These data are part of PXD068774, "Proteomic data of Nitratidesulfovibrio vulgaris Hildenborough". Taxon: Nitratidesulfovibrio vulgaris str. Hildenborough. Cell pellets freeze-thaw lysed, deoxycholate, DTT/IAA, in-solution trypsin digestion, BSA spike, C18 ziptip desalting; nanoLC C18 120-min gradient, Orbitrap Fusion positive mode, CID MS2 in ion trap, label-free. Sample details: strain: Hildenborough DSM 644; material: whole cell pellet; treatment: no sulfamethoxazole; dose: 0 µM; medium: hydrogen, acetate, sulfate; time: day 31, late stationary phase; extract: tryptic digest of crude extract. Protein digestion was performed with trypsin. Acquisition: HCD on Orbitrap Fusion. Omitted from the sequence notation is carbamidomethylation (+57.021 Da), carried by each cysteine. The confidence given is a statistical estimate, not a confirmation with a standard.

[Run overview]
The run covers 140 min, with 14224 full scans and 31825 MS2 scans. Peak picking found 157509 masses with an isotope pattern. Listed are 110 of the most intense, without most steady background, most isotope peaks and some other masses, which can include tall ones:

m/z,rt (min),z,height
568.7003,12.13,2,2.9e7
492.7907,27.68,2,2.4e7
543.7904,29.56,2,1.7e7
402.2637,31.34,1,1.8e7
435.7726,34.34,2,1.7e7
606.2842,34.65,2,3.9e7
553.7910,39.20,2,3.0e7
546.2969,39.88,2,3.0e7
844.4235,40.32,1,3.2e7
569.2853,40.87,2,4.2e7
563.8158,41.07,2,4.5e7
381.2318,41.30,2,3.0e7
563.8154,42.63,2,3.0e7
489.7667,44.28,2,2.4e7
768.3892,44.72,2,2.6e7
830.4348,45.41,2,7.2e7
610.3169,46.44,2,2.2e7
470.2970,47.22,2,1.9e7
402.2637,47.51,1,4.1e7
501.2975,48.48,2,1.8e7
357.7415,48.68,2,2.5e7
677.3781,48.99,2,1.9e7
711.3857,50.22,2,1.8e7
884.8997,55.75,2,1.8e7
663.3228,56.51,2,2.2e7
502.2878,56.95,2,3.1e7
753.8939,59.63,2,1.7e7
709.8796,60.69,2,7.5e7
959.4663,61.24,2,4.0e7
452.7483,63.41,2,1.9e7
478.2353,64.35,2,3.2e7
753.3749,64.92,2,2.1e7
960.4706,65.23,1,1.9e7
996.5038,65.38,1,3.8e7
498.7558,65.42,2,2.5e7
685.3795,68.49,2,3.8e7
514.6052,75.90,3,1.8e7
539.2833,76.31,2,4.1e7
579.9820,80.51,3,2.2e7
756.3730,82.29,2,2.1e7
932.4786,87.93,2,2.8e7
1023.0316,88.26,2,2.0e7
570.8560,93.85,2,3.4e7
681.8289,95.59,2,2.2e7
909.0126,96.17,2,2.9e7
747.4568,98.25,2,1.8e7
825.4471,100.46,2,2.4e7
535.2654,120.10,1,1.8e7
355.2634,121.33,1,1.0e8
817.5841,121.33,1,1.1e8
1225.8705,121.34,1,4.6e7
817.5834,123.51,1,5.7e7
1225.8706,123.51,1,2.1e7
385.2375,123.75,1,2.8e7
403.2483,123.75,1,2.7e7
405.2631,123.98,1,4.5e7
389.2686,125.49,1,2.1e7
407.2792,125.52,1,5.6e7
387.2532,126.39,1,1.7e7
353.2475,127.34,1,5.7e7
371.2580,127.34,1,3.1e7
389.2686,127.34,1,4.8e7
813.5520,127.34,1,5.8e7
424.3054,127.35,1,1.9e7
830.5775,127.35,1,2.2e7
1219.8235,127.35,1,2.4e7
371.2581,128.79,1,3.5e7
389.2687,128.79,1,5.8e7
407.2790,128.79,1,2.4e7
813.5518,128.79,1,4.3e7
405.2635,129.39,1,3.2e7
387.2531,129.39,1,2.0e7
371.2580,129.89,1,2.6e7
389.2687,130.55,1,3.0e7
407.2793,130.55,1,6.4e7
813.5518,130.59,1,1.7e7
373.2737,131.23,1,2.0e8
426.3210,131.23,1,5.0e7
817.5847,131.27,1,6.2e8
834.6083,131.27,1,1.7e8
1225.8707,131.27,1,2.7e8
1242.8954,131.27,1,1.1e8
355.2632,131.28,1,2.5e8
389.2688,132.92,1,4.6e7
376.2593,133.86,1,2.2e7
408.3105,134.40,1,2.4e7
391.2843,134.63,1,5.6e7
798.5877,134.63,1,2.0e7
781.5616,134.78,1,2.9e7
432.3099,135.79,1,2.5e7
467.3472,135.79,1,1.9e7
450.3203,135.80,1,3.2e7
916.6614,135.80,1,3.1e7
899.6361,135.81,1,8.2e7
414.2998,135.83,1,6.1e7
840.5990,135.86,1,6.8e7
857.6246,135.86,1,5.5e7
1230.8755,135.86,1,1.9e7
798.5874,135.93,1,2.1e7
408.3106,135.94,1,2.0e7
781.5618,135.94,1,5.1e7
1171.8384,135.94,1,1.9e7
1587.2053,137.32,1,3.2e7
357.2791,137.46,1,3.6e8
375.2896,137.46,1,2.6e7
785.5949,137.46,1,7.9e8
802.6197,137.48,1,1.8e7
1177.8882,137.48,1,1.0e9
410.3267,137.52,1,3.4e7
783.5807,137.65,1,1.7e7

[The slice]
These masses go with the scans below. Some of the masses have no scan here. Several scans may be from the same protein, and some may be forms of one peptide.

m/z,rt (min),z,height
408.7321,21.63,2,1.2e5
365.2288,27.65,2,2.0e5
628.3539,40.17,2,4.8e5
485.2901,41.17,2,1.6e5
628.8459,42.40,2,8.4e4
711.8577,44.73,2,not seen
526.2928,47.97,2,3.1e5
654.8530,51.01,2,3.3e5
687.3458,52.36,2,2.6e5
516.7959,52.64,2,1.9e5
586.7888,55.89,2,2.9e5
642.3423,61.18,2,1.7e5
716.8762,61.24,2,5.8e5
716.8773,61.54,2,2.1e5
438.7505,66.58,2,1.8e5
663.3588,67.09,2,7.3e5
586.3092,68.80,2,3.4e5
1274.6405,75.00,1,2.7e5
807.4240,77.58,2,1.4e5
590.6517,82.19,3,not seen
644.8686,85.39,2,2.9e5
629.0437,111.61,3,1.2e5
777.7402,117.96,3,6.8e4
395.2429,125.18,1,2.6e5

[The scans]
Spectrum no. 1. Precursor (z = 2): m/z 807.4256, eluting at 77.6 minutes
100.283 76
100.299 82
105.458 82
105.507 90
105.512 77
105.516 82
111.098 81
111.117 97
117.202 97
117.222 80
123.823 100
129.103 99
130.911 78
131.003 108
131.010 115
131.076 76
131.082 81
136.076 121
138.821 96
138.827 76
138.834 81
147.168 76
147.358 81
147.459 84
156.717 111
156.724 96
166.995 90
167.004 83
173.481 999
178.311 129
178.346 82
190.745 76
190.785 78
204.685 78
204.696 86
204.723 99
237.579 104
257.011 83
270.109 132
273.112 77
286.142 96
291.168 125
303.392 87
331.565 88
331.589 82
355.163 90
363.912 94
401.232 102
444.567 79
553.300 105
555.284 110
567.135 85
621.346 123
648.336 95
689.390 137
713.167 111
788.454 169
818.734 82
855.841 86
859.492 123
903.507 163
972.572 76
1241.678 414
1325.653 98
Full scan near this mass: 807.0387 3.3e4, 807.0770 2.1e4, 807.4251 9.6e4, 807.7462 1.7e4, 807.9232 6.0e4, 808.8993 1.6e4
Assignment: GDLSPGDLAVVDIASGK (0.90)
From: TsaA-like domain-containing protein (DVU_0158, Q72FQ5)
Peaks accounted for: y(1)-H2O (129.103) | b(3) (286.142) | y(3) (291.168) | b(4)-H2O (355.163) | y(13)²⁺ (621.346) | y(7) (689.390) | y(8) (788.454) | y(9) (859.492) | y(10) (972.572) | y(13) (1241.678)

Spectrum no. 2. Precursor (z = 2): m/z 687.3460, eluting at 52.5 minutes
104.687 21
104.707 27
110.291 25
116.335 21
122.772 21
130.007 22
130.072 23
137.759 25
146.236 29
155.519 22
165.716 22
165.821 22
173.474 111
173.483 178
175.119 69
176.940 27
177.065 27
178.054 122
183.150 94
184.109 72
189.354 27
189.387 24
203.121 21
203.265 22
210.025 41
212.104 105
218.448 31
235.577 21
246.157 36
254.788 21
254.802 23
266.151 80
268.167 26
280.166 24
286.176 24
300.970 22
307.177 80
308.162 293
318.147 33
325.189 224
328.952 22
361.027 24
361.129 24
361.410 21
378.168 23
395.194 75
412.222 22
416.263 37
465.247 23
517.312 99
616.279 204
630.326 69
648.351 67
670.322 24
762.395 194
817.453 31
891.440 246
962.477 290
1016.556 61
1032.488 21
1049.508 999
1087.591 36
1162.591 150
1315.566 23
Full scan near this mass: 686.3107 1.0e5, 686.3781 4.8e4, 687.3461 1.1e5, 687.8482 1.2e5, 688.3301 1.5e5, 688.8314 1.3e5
Assignment: NPISAENMTGLAR (0.99)
From: Adenylosuccinate lyase (purB, Q727B3)
Peaks accounted for: y(1) (175.119) | a(2) (184.109) | b(2) (212.104) | y(2) (246.157) | b(3)-H2O (307.177) | b(3)-NH3 (308.162) | b(3) (325.189) | b(4)-NH3 (395.194) | b(4) (412.222) | y(4) (416.263) | b(5)-H2O (465.247) | y(5) (517.312) | y(12)²⁺ (630.326) | y(6) (648.351) | y(7) (762.395) | y(8) (891.440) | y(9) (962.477) | y(10)-NH3 (1032.488) | y(10) (1049.508) | y(11) (1162.591)

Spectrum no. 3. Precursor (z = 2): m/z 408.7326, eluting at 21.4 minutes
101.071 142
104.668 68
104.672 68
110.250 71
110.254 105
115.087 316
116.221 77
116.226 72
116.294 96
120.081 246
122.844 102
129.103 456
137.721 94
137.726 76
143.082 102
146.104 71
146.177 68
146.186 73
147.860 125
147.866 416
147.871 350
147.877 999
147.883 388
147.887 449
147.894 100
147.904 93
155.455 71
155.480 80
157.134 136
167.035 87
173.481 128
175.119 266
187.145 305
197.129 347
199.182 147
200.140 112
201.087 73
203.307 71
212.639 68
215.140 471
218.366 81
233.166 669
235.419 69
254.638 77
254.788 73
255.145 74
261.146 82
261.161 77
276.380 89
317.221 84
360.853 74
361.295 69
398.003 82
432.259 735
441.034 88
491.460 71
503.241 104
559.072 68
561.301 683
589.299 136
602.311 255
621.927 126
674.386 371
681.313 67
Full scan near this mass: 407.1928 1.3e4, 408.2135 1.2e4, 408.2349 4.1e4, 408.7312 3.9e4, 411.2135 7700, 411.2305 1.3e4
Assignment: AALEASVR (0.60)
From: Enoyl-[acyl-carrier-protein] reductase [NADH] (fabI, Q72DY5), if the peptide is right
Peaks accounted for: a(2) (115.087) | b(2) (143.082) | y(1) (175.119) | y(4) (432.259) | y(5) (561.301) | y(6) (674.386)

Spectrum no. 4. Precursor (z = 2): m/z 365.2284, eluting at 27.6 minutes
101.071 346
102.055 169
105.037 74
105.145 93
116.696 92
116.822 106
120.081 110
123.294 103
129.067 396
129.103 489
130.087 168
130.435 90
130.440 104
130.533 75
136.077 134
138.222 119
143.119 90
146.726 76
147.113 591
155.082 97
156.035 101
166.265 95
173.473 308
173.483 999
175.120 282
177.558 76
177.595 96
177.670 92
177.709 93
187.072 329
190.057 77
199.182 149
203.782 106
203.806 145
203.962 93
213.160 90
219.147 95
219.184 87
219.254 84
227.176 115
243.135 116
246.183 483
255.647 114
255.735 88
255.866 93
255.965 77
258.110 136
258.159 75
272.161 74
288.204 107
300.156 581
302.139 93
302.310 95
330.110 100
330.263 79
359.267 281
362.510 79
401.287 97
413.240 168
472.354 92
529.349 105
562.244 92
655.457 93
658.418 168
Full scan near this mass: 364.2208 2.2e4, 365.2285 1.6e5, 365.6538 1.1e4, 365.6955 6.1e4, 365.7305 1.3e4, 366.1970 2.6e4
Assignment: AGELIVK (0.99)
From: Adenylosuccinate lyase (purB, Q727B3)
Peaks accounted for: a(2) (101.071) | immonium E (102.055) | b(2) (129.067) | y(1)-H2O (129.103) | y(1)-NH3 (130.087) | y(1) (147.113) | y(2) (246.183) | b(3) (258.110) | internal-GEL (300.156) | y(3) (359.267) | internal-GELI (413.240) | y(4) (472.354) | y(6) (658.418)

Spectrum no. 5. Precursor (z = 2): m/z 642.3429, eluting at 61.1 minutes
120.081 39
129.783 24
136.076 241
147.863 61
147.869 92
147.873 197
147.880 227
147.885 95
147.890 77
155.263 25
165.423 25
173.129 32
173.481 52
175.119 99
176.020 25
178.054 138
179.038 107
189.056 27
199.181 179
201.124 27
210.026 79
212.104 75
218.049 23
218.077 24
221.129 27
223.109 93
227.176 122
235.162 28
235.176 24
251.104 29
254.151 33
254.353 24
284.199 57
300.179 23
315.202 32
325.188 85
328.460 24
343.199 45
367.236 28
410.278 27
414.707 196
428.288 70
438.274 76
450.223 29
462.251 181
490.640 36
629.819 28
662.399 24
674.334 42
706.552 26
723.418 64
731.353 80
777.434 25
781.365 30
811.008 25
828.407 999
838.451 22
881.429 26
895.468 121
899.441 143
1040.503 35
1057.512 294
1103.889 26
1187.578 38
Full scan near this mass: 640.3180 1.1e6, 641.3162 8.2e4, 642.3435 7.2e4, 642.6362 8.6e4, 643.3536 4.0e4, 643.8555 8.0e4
Assignment: LLGTAPGPDGMVR (0.99)
From: TsaA-like domain-containing protein (DVU_0158, Q72FQ5)
Peaks accounted for: y(1) (175.119) | a(2) (199.181) | b(2) (227.176) | b(3) (284.199) | internal-LGTA (343.199) | b(4)-H2O (367.236) | y(8)²⁺ (414.707) | b(5)-H2O (438.274) | y(9)²⁺ (450.223) | y(4) (462.251) | y(6) (674.334) | y(7) (731.353) | y(8) (828.407) | y(9)-H2O (881.429) | y(9) (899.441) | y(11) (1057.512)

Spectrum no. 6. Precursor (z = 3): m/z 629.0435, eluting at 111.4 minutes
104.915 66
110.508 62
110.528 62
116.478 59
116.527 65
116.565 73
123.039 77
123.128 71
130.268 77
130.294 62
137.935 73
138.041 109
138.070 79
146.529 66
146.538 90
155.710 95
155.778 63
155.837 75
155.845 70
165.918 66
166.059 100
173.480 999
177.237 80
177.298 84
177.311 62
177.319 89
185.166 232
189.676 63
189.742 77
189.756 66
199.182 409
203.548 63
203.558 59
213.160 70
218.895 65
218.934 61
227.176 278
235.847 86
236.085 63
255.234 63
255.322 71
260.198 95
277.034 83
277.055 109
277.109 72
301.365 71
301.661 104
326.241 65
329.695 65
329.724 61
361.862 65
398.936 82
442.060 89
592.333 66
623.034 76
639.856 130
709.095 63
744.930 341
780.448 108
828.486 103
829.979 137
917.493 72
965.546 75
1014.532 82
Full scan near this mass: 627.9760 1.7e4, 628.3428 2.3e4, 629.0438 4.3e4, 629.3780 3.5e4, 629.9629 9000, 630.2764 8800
Assignment: LLVAPLEALHGTPVVDIK (0.90)
From: TsaA-like domain-containing protein (DVU_0158, Q72FQ5)
Peaks accounted for: a(2) (199.182) | b(2) (227.176) | y(2) (260.198) | b(3) (326.241) | y(12)²⁺ (639.856) | y(14)²⁺ (744.930) | y(15)²⁺ (780.448) | y(8) (828.486) | y(16)²⁺ (829.979) | y(9) (965.546)

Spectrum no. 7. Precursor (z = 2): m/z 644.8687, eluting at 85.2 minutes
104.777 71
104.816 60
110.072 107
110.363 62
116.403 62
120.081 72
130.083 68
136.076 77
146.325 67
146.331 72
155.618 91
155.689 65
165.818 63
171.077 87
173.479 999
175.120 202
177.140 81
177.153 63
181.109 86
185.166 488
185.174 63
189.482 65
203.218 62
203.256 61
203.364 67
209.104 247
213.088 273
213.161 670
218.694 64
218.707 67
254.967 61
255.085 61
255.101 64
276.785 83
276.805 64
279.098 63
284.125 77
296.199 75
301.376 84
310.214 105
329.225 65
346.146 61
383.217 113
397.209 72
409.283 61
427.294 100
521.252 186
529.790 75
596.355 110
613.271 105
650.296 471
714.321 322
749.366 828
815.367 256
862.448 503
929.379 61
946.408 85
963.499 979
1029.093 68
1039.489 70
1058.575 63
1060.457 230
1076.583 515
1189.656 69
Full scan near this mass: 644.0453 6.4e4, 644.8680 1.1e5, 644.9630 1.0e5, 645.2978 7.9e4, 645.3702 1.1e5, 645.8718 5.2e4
Assignment: VLLTLVESGMAR (0.99)
From: Adenylosuccinate lyase (purB, Q727B3)
Peaks accounted for: y(1) (175.120) | a(2) (185.166) | b(2) (213.161) | b(4)-H2O (409.283) | b(4) (427.294) | y(5) (521.252) | y(10)-H2O²⁺ (529.790) | y(6) (650.296) | y(7) (749.366) | y(8) (862.448) | y(9) (963.499) | y(10)-H2O (1058.575) | y(10) (1076.583)

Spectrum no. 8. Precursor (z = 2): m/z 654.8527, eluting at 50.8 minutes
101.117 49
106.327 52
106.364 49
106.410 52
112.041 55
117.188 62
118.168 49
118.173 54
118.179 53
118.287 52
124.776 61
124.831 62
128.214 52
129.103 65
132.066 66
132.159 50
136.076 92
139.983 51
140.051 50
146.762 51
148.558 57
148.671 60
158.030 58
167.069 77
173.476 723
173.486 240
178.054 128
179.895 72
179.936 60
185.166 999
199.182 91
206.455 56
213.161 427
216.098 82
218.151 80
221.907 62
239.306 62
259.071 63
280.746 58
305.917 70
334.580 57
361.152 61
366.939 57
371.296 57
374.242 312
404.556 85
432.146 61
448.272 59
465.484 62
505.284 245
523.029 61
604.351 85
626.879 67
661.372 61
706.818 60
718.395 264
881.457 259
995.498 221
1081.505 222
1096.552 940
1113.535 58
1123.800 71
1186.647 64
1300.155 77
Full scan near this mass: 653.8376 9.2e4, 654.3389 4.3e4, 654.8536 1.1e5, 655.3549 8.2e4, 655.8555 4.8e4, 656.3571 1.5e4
Assignment: VITNYNVMGVAK (0.99)
From: Enoyl-[acyl-carrier-protein] reductase [NADH] (fabI, Q72DY5)
Peaks accounted for: y(1)-H2O (129.103) | immonium Y (136.076) | a(2) (185.166) | b(2) (213.161) | internal-TN (216.098) | y(2) (218.151) | y(4) (374.242) | y(5) (505.284) | y(6) (604.351) | y(7) (718.395) | y(8) (881.457) | y(9) (995.498) | y(10) (1096.552)

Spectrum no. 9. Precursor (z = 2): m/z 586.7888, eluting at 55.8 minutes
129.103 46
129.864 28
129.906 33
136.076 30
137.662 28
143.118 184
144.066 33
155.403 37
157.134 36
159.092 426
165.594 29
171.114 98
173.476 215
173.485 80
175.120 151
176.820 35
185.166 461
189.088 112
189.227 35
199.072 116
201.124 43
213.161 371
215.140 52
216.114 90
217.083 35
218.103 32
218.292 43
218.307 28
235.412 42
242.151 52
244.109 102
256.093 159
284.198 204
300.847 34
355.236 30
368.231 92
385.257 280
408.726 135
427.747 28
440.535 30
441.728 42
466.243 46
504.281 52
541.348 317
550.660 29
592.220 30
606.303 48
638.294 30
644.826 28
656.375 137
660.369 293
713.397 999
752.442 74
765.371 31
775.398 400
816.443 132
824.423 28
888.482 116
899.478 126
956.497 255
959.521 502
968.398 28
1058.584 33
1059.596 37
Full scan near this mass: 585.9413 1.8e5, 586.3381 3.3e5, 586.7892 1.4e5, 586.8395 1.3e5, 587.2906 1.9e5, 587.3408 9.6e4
Assignment: DTGWGDGVPLR (0.99)
From: TsaA-like domain-containing protein (DVU_0158, Q72FQ5)
Peaks accounted for: immonium W (159.092) | y(1) (175.120) | a(2) (189.088) | b(2)-H2O (199.072) | internal-GW-CO (216.114) | b(2) (217.083) | internal-GW (244.109) | b(3)-H2O (256.093) | y(3)-NH3 (368.231) | y(3) (385.257) | y(8)-NH3²⁺ (441.728) | y(5) (541.348) | y(6) (656.375) | y(7) (713.397) | y(8) (899.478) | y(9) (956.497)
Likely also present: IVAIDGVSIER, charge 2, m/z 586.34; its peaks: b(2) (213.161) | b(3) (284.198) | y(4) (504.281) | y(6) (660.369) | y(7) (775.398) | y(8) (888.482) | y(9) (959.521) | y(10) (1058.584)

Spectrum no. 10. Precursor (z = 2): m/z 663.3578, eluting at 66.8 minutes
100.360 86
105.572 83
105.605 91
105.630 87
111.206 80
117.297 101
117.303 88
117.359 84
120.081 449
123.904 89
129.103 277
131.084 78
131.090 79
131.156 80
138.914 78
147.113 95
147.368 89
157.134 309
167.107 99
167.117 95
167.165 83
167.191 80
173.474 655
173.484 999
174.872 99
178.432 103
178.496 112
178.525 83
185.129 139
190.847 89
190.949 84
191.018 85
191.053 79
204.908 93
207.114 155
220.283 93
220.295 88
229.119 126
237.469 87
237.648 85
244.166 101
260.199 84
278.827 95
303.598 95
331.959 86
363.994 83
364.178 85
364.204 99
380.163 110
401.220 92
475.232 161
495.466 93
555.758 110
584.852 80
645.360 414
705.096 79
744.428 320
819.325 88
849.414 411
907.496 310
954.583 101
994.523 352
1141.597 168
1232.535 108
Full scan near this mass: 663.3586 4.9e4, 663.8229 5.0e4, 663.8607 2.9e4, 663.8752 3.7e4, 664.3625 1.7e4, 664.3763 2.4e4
Assignment: LAFSYVGEAIQK (0.98)
From: Enoyl-[acyl-carrier-protein] reductase [NADH] (fabI, Q72DY5)
Peaks accounted for: immonium F (120.081) | y(1)-H2O (129.103) | y(1) (147.113) | a(2) (157.134) | b(2)-H2O (167.117) | b(2) (185.129) | y(7)-NH3²⁺ (364.204) | b(4)-H2O (401.220) | y(6) (645.360) | y(7) (744.428) | b(8)-H2O (849.414) | y(8) (907.496) | y(9) (994.523) | y(10) (1141.597)

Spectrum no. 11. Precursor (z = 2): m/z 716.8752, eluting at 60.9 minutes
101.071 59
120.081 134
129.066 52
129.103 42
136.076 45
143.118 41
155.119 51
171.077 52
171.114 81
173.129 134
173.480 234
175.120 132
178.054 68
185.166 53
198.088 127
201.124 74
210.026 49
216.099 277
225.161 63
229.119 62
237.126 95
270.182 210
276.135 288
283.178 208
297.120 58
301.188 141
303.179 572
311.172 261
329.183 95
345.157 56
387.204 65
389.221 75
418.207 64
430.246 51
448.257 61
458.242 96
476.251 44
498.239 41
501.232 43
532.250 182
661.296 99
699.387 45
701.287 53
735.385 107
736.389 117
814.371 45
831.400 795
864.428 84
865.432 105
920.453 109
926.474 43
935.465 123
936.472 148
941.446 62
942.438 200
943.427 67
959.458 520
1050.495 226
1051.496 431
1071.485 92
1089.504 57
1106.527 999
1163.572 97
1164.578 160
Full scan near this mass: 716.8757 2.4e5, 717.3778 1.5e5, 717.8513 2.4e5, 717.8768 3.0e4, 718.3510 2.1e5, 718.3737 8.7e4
Assignment: LGVIDAESMQTIR (0.90)
From: Adenylosuccinate lyase (purB, Q727B3)
Peaks accounted for: immonium Q (101.071) | a(2) (143.118) | b(2) (171.114) | y(1) (175.120) | b(3) (270.182) | y(6) (735.385) | y(7) (864.428) | y(8) (935.465) | y(9) (1050.495) | y(10) (1163.572)

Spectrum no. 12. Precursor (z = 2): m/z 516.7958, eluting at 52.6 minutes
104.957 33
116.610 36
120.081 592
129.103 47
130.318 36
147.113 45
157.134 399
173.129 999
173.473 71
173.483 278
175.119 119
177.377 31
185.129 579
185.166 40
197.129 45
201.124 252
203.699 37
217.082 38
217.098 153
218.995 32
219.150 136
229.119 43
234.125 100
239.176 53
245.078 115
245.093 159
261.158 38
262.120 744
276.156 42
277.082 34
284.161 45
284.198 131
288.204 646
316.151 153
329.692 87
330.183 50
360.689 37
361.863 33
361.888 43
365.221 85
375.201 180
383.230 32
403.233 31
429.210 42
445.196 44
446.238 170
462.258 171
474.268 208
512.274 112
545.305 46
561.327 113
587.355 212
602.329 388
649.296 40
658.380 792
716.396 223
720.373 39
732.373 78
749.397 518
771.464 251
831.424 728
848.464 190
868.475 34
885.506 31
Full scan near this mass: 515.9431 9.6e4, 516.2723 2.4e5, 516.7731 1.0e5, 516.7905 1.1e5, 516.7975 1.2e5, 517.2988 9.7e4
Assignment: ALVFGVANNK (0.99)
From: Enoyl-[acyl-carrier-protein] reductase [NADH] (fabI, Q72DY5)
Peaks accounted for: immonium F (120.081) | y(1)-H2O (129.103) | y(1) (147.113) | a(2) (157.134) | b(2) (185.129) | y(2) (261.158) | b(3) (284.198) | y(3) (375.201) | y(4)-NH3 (429.210) | y(4) (446.238) | y(5) (545.305) | b(6) (587.355) | y(6) (602.329) | y(7)-NH3 (732.373) | y(7) (749.397) | y(8) (848.464) | b(9)-H2O (868.475)
Likely also present: SLDEIADLR, charge 2, m/z 516.27; its peaks: y(1) (175.119) | b(2) (201.124) | y(2) (288.204) | b(3) (316.151) | y(3) (403.233) | b(4) (445.196) | y(4) (474.268) | y(6) (716.396) | y(7) (831.424)

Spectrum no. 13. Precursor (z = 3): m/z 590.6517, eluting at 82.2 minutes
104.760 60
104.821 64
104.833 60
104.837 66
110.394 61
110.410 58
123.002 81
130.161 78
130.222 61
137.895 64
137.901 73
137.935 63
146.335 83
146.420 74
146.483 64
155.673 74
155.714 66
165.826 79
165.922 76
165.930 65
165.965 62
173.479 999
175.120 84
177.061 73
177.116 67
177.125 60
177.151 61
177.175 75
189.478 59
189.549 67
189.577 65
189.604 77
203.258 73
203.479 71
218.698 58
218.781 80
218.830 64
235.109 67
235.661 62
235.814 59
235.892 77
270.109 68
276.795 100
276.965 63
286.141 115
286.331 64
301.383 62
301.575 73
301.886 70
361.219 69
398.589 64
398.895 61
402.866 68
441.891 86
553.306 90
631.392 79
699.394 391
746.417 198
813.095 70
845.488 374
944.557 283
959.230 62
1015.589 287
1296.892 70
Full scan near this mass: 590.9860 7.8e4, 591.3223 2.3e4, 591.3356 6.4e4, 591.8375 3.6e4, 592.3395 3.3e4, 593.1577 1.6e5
Relative to scan 1, the neutral mass is about 156.10 Da heavier. Shared peaks include that scan's b(3). Moved by the same mass, divided by the ion's charge: that scan's y(7) to 845.488 (y(8) here), y(8) to 944.557 (y(9) here), y(9) to 1015.589 (y(10) here), y(13)²⁺ to 699.394 (y(14)²⁺ here).
Assignment: GDLSPGDLAVVDIASGKR (0.90)
From: TsaA-like domain-containing protein (DVU_0158, Q72FQ5)
Peaks accounted for: y(1) (175.120) | internal-PGD (270.109) | b(3) (286.141) | y(6) (631.392) | y(14)²⁺ (699.394) | y(7) (746.417) | y(8) (845.488) | y(9) (944.557) | y(10) (1015.589)

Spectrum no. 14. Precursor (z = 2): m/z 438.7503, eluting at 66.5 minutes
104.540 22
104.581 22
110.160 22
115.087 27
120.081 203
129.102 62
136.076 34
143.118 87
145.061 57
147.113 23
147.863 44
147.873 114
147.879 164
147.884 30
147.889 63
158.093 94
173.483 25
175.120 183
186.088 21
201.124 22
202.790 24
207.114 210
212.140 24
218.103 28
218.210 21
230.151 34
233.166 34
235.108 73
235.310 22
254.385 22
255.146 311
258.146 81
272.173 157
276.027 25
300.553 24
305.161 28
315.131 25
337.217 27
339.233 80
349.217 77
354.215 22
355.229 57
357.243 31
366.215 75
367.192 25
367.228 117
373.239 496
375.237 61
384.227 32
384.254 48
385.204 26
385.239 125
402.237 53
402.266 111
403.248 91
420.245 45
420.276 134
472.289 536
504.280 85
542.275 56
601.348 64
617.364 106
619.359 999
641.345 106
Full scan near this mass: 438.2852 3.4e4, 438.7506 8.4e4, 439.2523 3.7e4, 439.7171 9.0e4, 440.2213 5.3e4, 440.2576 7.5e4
Assignment: SGIFSIPR (0.98)
From: Amino acid ABC transproter, permease protein, His/Glu/Gln/Arg/opine family (DVU_2341, Q729K9)
Peaks accounted for: immonium F (120.081) | b(2) (145.061) | y(1)-NH3 (158.093) | y(1) (175.120) | internal-SI (201.124) | internal-FS-CO (207.114) | a(3) (230.151) | internal-FS (235.108) | y(2)-NH3 (255.146) | b(3) (258.146) | y(2) (272.173) | y(4) (472.289) | y(5)-H2O (601.348) | y(5) (619.359)

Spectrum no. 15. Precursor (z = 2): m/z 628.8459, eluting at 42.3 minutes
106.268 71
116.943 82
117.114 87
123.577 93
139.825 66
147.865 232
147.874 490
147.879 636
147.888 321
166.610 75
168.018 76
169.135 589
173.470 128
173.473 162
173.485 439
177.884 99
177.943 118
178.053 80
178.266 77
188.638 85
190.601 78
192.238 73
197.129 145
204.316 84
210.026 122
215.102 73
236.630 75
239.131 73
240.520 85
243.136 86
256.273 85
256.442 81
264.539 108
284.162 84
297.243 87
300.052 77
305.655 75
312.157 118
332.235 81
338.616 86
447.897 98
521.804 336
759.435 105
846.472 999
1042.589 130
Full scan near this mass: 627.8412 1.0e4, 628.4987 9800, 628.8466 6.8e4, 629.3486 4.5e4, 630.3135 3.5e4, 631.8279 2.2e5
Assignment: VDPVSTQIIQ(deam)R (0.30); else VDPVSTQ(deam)IIQR (0.25)
From: Adenylosuccinate lyase (purB, Q727B3), if the peptide is right
Fragments explained for the first candidate: b(2) (215.102) | a(3) (284.162) | b(3) (312.157) | y(9)²⁺ (521.804) | y(6) (759.435) | y(7) (846.472) | y(9) (1042.589)

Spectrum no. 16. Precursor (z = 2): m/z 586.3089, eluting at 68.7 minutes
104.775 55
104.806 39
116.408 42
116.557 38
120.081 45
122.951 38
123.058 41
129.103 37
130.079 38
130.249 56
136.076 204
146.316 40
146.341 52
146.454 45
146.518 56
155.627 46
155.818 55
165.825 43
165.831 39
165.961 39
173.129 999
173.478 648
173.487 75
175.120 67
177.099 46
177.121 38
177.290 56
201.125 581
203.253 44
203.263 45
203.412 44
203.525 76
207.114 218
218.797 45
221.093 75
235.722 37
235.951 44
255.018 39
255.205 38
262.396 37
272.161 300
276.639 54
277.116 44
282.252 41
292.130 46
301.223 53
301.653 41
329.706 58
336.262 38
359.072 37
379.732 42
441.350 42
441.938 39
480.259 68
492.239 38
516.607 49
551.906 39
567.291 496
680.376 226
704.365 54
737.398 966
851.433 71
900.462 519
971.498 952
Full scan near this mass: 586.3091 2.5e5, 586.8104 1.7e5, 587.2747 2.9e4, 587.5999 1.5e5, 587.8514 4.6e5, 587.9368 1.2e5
Assignment: SIAYGISSAFR (0.99)
From: Enoyl-[acyl-carrier-protein] reductase [NADH] (fabI, Q72DY5)
Peaks accounted for: immonium F (120.081) | immonium Y (136.076) | a(2) (173.129) | y(1) (175.120) | b(2) (201.125) | internal-YG (221.093) | b(3) (272.161) | internal-AYG (292.130) | y(4) (480.259) | y(5) (567.291) | y(6) (680.376) | y(7) (737.398) | y(8) (900.462) | y(9) (971.498)

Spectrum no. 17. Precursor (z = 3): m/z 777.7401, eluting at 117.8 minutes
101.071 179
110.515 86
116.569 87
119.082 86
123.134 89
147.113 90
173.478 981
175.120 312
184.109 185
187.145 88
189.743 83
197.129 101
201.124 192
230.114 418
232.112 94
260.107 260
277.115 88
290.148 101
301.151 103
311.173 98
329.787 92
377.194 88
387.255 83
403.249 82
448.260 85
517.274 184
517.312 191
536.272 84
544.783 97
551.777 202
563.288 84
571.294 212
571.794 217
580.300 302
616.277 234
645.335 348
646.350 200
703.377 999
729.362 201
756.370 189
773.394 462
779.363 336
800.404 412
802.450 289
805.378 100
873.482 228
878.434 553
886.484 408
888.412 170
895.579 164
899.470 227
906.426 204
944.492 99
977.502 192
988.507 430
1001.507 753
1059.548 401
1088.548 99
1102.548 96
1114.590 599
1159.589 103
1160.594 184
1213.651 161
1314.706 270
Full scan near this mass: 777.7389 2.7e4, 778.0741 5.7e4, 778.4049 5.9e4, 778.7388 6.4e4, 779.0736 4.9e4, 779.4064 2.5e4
Assignment: LGSAPAHAPGTQALADAVGEAAVTR (0.90)
From: TsaA-like domain-containing protein (DVU_0158, Q72FQ5)
Peaks accounted for: immonium Q (101.071) | y(1) (175.120) | b(4)-H2O (311.173) | internal-APAH (377.194) | y(5) (517.312) | b(12)-NH3²⁺ (536.272) | b(12)²⁺ (544.783) | b(13)-H2O²⁺ (571.294) | b(13)-H2O²⁺ M+1 (571.794) | b(13)²⁺ (580.300) | y(6) (646.350) | y(7) (703.377) | y(8) (802.450) | y(9) (873.482) | y(20)-H2O²⁺ (944.492) | y(10) (988.507) | y(11) (1059.548) | b(12) (1088.548) | b(13) (1159.589)
Likely also present: TQAFEDITITVIDLQQNIDR, charge 3, m/z 778.41; its peaks: b(2) (230.114) | y(2) (290.148) | b(3) (301.151) | y(4) (517.274) | y(5) (645.335) | y(6) (773.394) | b(7) (805.378) | y(7) (886.484) | b(8) (906.426) | y(8) (1001.507) | y(9) (1114.590) | y(11) (1314.706)

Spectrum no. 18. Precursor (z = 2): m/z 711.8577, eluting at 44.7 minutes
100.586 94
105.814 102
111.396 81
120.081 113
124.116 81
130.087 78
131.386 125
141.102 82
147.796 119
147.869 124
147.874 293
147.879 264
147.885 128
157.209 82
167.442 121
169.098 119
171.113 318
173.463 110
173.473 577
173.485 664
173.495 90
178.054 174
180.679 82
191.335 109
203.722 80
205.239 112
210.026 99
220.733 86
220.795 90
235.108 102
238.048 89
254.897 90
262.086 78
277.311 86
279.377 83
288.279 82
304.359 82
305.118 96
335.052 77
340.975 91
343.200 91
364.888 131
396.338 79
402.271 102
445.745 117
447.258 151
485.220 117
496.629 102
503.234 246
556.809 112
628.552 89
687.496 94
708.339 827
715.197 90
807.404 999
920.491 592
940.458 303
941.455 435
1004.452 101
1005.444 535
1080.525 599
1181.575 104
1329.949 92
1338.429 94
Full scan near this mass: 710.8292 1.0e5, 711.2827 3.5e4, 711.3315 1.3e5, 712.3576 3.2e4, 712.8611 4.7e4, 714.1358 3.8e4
Assignment: LGATCLVTCTGAAK (0.99)
From: TsaA-like domain-containing protein (DVU_0158, Q72FQ5)
Peaks accounted for: y(1)-NH3 (130.087) | b(2) (171.113) | b(4) (343.200) | y(5) (447.258) | b(5)-H2O (485.220) | b(5) (503.234) | y(7) (708.339) | y(8) (807.404) | y(9) (920.491) | y(10) (1080.525) | y(11) (1181.575)

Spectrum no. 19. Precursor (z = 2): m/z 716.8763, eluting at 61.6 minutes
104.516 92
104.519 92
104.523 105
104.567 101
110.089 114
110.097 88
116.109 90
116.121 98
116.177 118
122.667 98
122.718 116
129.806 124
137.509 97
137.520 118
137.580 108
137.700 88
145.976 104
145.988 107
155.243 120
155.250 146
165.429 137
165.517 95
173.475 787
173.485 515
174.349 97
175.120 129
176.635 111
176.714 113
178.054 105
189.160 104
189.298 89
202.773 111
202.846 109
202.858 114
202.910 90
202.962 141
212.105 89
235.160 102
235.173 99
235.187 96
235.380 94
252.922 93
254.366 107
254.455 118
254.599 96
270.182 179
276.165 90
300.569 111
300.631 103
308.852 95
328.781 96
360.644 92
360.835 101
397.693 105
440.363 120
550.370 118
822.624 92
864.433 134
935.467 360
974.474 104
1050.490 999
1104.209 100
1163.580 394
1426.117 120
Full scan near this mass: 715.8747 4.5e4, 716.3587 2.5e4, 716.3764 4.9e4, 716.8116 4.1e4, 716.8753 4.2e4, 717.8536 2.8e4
The same precursor as scan 11. Shared peaks include that scan's b(3), y(1), y(7), y(8), y(9) and y(10).
Assignment: LGVIDAESMQTIR (0.90)
From: Adenylosuccinate lyase (purB, Q727B3)
Peaks accounted for: y(1) (175.120) | b(3) (270.182) | y(7) (864.433) | y(8) (935.467) | y(9) (1050.490) | y(10) (1163.580)

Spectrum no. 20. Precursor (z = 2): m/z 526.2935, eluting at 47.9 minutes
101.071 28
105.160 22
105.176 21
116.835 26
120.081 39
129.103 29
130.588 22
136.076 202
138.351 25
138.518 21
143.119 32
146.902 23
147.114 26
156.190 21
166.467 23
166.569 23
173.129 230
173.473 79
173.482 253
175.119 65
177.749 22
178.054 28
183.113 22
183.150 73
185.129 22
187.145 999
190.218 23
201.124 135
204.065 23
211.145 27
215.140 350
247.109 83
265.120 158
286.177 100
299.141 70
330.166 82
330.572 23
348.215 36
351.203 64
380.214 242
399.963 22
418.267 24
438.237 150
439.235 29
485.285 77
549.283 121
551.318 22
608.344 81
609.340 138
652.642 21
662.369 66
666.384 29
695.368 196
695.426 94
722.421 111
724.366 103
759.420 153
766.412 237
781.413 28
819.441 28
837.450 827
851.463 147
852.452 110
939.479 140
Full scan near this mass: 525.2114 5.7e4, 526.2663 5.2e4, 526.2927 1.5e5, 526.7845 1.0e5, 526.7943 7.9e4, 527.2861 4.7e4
Assignment: TLAASGISGFK (0.99)
From: Enoyl-[acyl-carrier-protein] reductase [NADH] (fabI, Q72DY5)
Peaks accounted for: immonium F (120.081) | y(1)-H2O (129.103) | y(1) (147.114) | internal-LA (185.129) | a(2) (187.145) | b(2) (215.140) | b(3) (286.177) | y(3) (351.203) | y(4) (438.237) | y(5) (551.318) | y(6) (608.344) | y(8) (766.412) | y(9)-H2O (819.441) | y(9) (837.450)
Likely also present: LSADTFSLAK, charge 2, m/z 526.78; its peaks: b(2) (201.124) | y(4) (418.267) | y(6) (666.384) | y(7) (781.413) | y(8) (852.452) | y(9) (939.479)

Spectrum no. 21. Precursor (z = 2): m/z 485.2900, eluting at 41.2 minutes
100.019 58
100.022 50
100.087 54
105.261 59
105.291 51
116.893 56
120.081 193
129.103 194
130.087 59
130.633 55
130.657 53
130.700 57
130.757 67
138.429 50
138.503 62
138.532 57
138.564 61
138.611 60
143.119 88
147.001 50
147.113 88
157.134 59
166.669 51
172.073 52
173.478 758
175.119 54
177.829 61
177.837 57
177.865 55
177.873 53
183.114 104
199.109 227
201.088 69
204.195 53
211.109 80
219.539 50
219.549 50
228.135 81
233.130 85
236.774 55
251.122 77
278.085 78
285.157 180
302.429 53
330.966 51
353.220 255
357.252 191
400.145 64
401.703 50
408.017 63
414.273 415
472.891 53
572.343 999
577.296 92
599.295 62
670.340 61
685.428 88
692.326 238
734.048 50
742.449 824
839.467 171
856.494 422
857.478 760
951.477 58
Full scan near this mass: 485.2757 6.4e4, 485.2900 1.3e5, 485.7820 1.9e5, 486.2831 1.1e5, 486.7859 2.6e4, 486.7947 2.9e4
Assignment: INGISAGPIK (0.99)
From: Enoyl-[acyl-carrier-protein] reductase [NADH] (fabI, Q72DY5)
Peaks accounted for: y(1)-H2O (129.103) | y(1)-NH3 (130.087) | y(1) (147.113) | internal-NG (172.073) | b(2)-NH3 (211.109) | b(2) (228.135) | b(3) (285.157) | y(3) (357.252) | y(4) (414.273) | y(6) (572.343) | y(7) (685.428) | y(8) (742.449) | y(9)-NH3 (839.467) | y(9) (856.494)

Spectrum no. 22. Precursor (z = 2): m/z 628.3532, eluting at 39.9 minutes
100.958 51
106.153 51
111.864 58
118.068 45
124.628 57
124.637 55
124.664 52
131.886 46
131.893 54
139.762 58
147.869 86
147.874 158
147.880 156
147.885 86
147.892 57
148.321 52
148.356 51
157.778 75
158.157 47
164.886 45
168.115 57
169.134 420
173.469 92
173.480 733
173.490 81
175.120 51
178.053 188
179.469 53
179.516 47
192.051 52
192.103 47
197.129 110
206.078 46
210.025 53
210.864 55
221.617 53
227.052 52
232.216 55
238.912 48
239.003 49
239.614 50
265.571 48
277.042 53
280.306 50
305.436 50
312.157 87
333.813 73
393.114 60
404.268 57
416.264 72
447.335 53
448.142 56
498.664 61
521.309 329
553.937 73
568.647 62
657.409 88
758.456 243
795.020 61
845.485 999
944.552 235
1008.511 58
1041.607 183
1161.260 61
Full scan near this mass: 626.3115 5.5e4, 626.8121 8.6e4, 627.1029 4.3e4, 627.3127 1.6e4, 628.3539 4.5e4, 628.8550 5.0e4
Assignment: VDPVSTQIIQR (0.99)
From: Adenylosuccinate lyase (purB, Q727B3)
Peaks accounted for: y(1) (175.120) | b(3) (312.157) | y(3) (416.264) | y(9)²⁺ (521.309) | y(5) (657.409) | y(6) (758.456) | y(7) (845.485) | y(8) (944.552) | y(9) (1041.607)

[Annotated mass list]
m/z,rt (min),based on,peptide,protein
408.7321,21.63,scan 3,AALEASVR (uncertain),"fabI, if the peptide is right"
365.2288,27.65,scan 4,AGELIVK,purB
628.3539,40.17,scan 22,VDPVSTQIIQR,purB
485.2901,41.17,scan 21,INGISAGPIK,fabI
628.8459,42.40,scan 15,VDPVSTQIIQ(deam)R (only a guess),"purB, if the peptide is right"
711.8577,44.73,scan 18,LGATCLVTCTGAAK,TsaA-like domain-containing protein (Q72FQ5)
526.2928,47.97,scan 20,TLAASGISGFK,fabI
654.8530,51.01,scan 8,VITNYNVMGVAK,fabI
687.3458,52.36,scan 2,NPISAENMTGLAR,purB
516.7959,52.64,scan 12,ALVFGVANNK,fabI
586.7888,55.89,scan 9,DTGWGDGVPLR,TsaA-like domain-containing protein (Q72FQ5)
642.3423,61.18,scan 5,LLGTAPGPDGMVR,TsaA-like domain-containing protein (Q72FQ5)
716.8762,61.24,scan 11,LGVIDAESMQTIR,purB
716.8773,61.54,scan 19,LGVIDAESMQTIR,purB
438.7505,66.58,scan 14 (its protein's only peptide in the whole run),SGIFSIPR,"Amino acid ABC transproter, permease protein, His/Glu/Gln/Arg/opine family (Q729K9) (rests on one peptide)"
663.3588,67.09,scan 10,LAFSYVGEAIQK,fabI
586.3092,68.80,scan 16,SIAYGISSAFR,fabI
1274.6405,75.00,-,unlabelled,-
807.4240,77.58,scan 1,GDLSPGDLAVVDIASGK,TsaA-like domain-containing protein (Q72FQ5)
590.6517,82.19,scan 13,GDLSPGDLAVVDIASGKR,TsaA-like domain-containing protein (Q72FQ5)
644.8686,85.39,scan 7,VLLTLVESGMAR,purB
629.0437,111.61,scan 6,LLVAPLEALHGTPVVDIK,TsaA-like domain-containing protein (Q72FQ5)
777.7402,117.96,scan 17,LGSAPAHAPGTQALADAVGEAAVTR,TsaA-like domain-containing protein (Q72FQ5)
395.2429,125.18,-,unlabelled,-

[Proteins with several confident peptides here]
- Scans 1, 5, 6, 9, 13, 17 and 18: 7 peptides of TsaA-like domain-containing protein (DVU_0158, Q72FQ5). These scans cover residues 101-131, 139-149, 178-209 and 270-294 of its 332 residues.
- Scans 2, 4, 7, 11, 19 and 22: 5 peptides of Adenylosuccinate lyase (purB, Q727B3). These scans cover residues 37-49, 109-115, 206-216, 270-282 and 357-368 of its 430 residues. Scan 15 may belong here too.
- Scans 8, 10, 12, 16, 20 and 21: 6 peptides of Enoyl-[acyl-carrier-protein] reductase [NADH] (fabI, Q72DY5). These scans cover residues 8-28, 34-45, 150-161 and 182-202 of its 254 residues. Scan 3 may belong here too.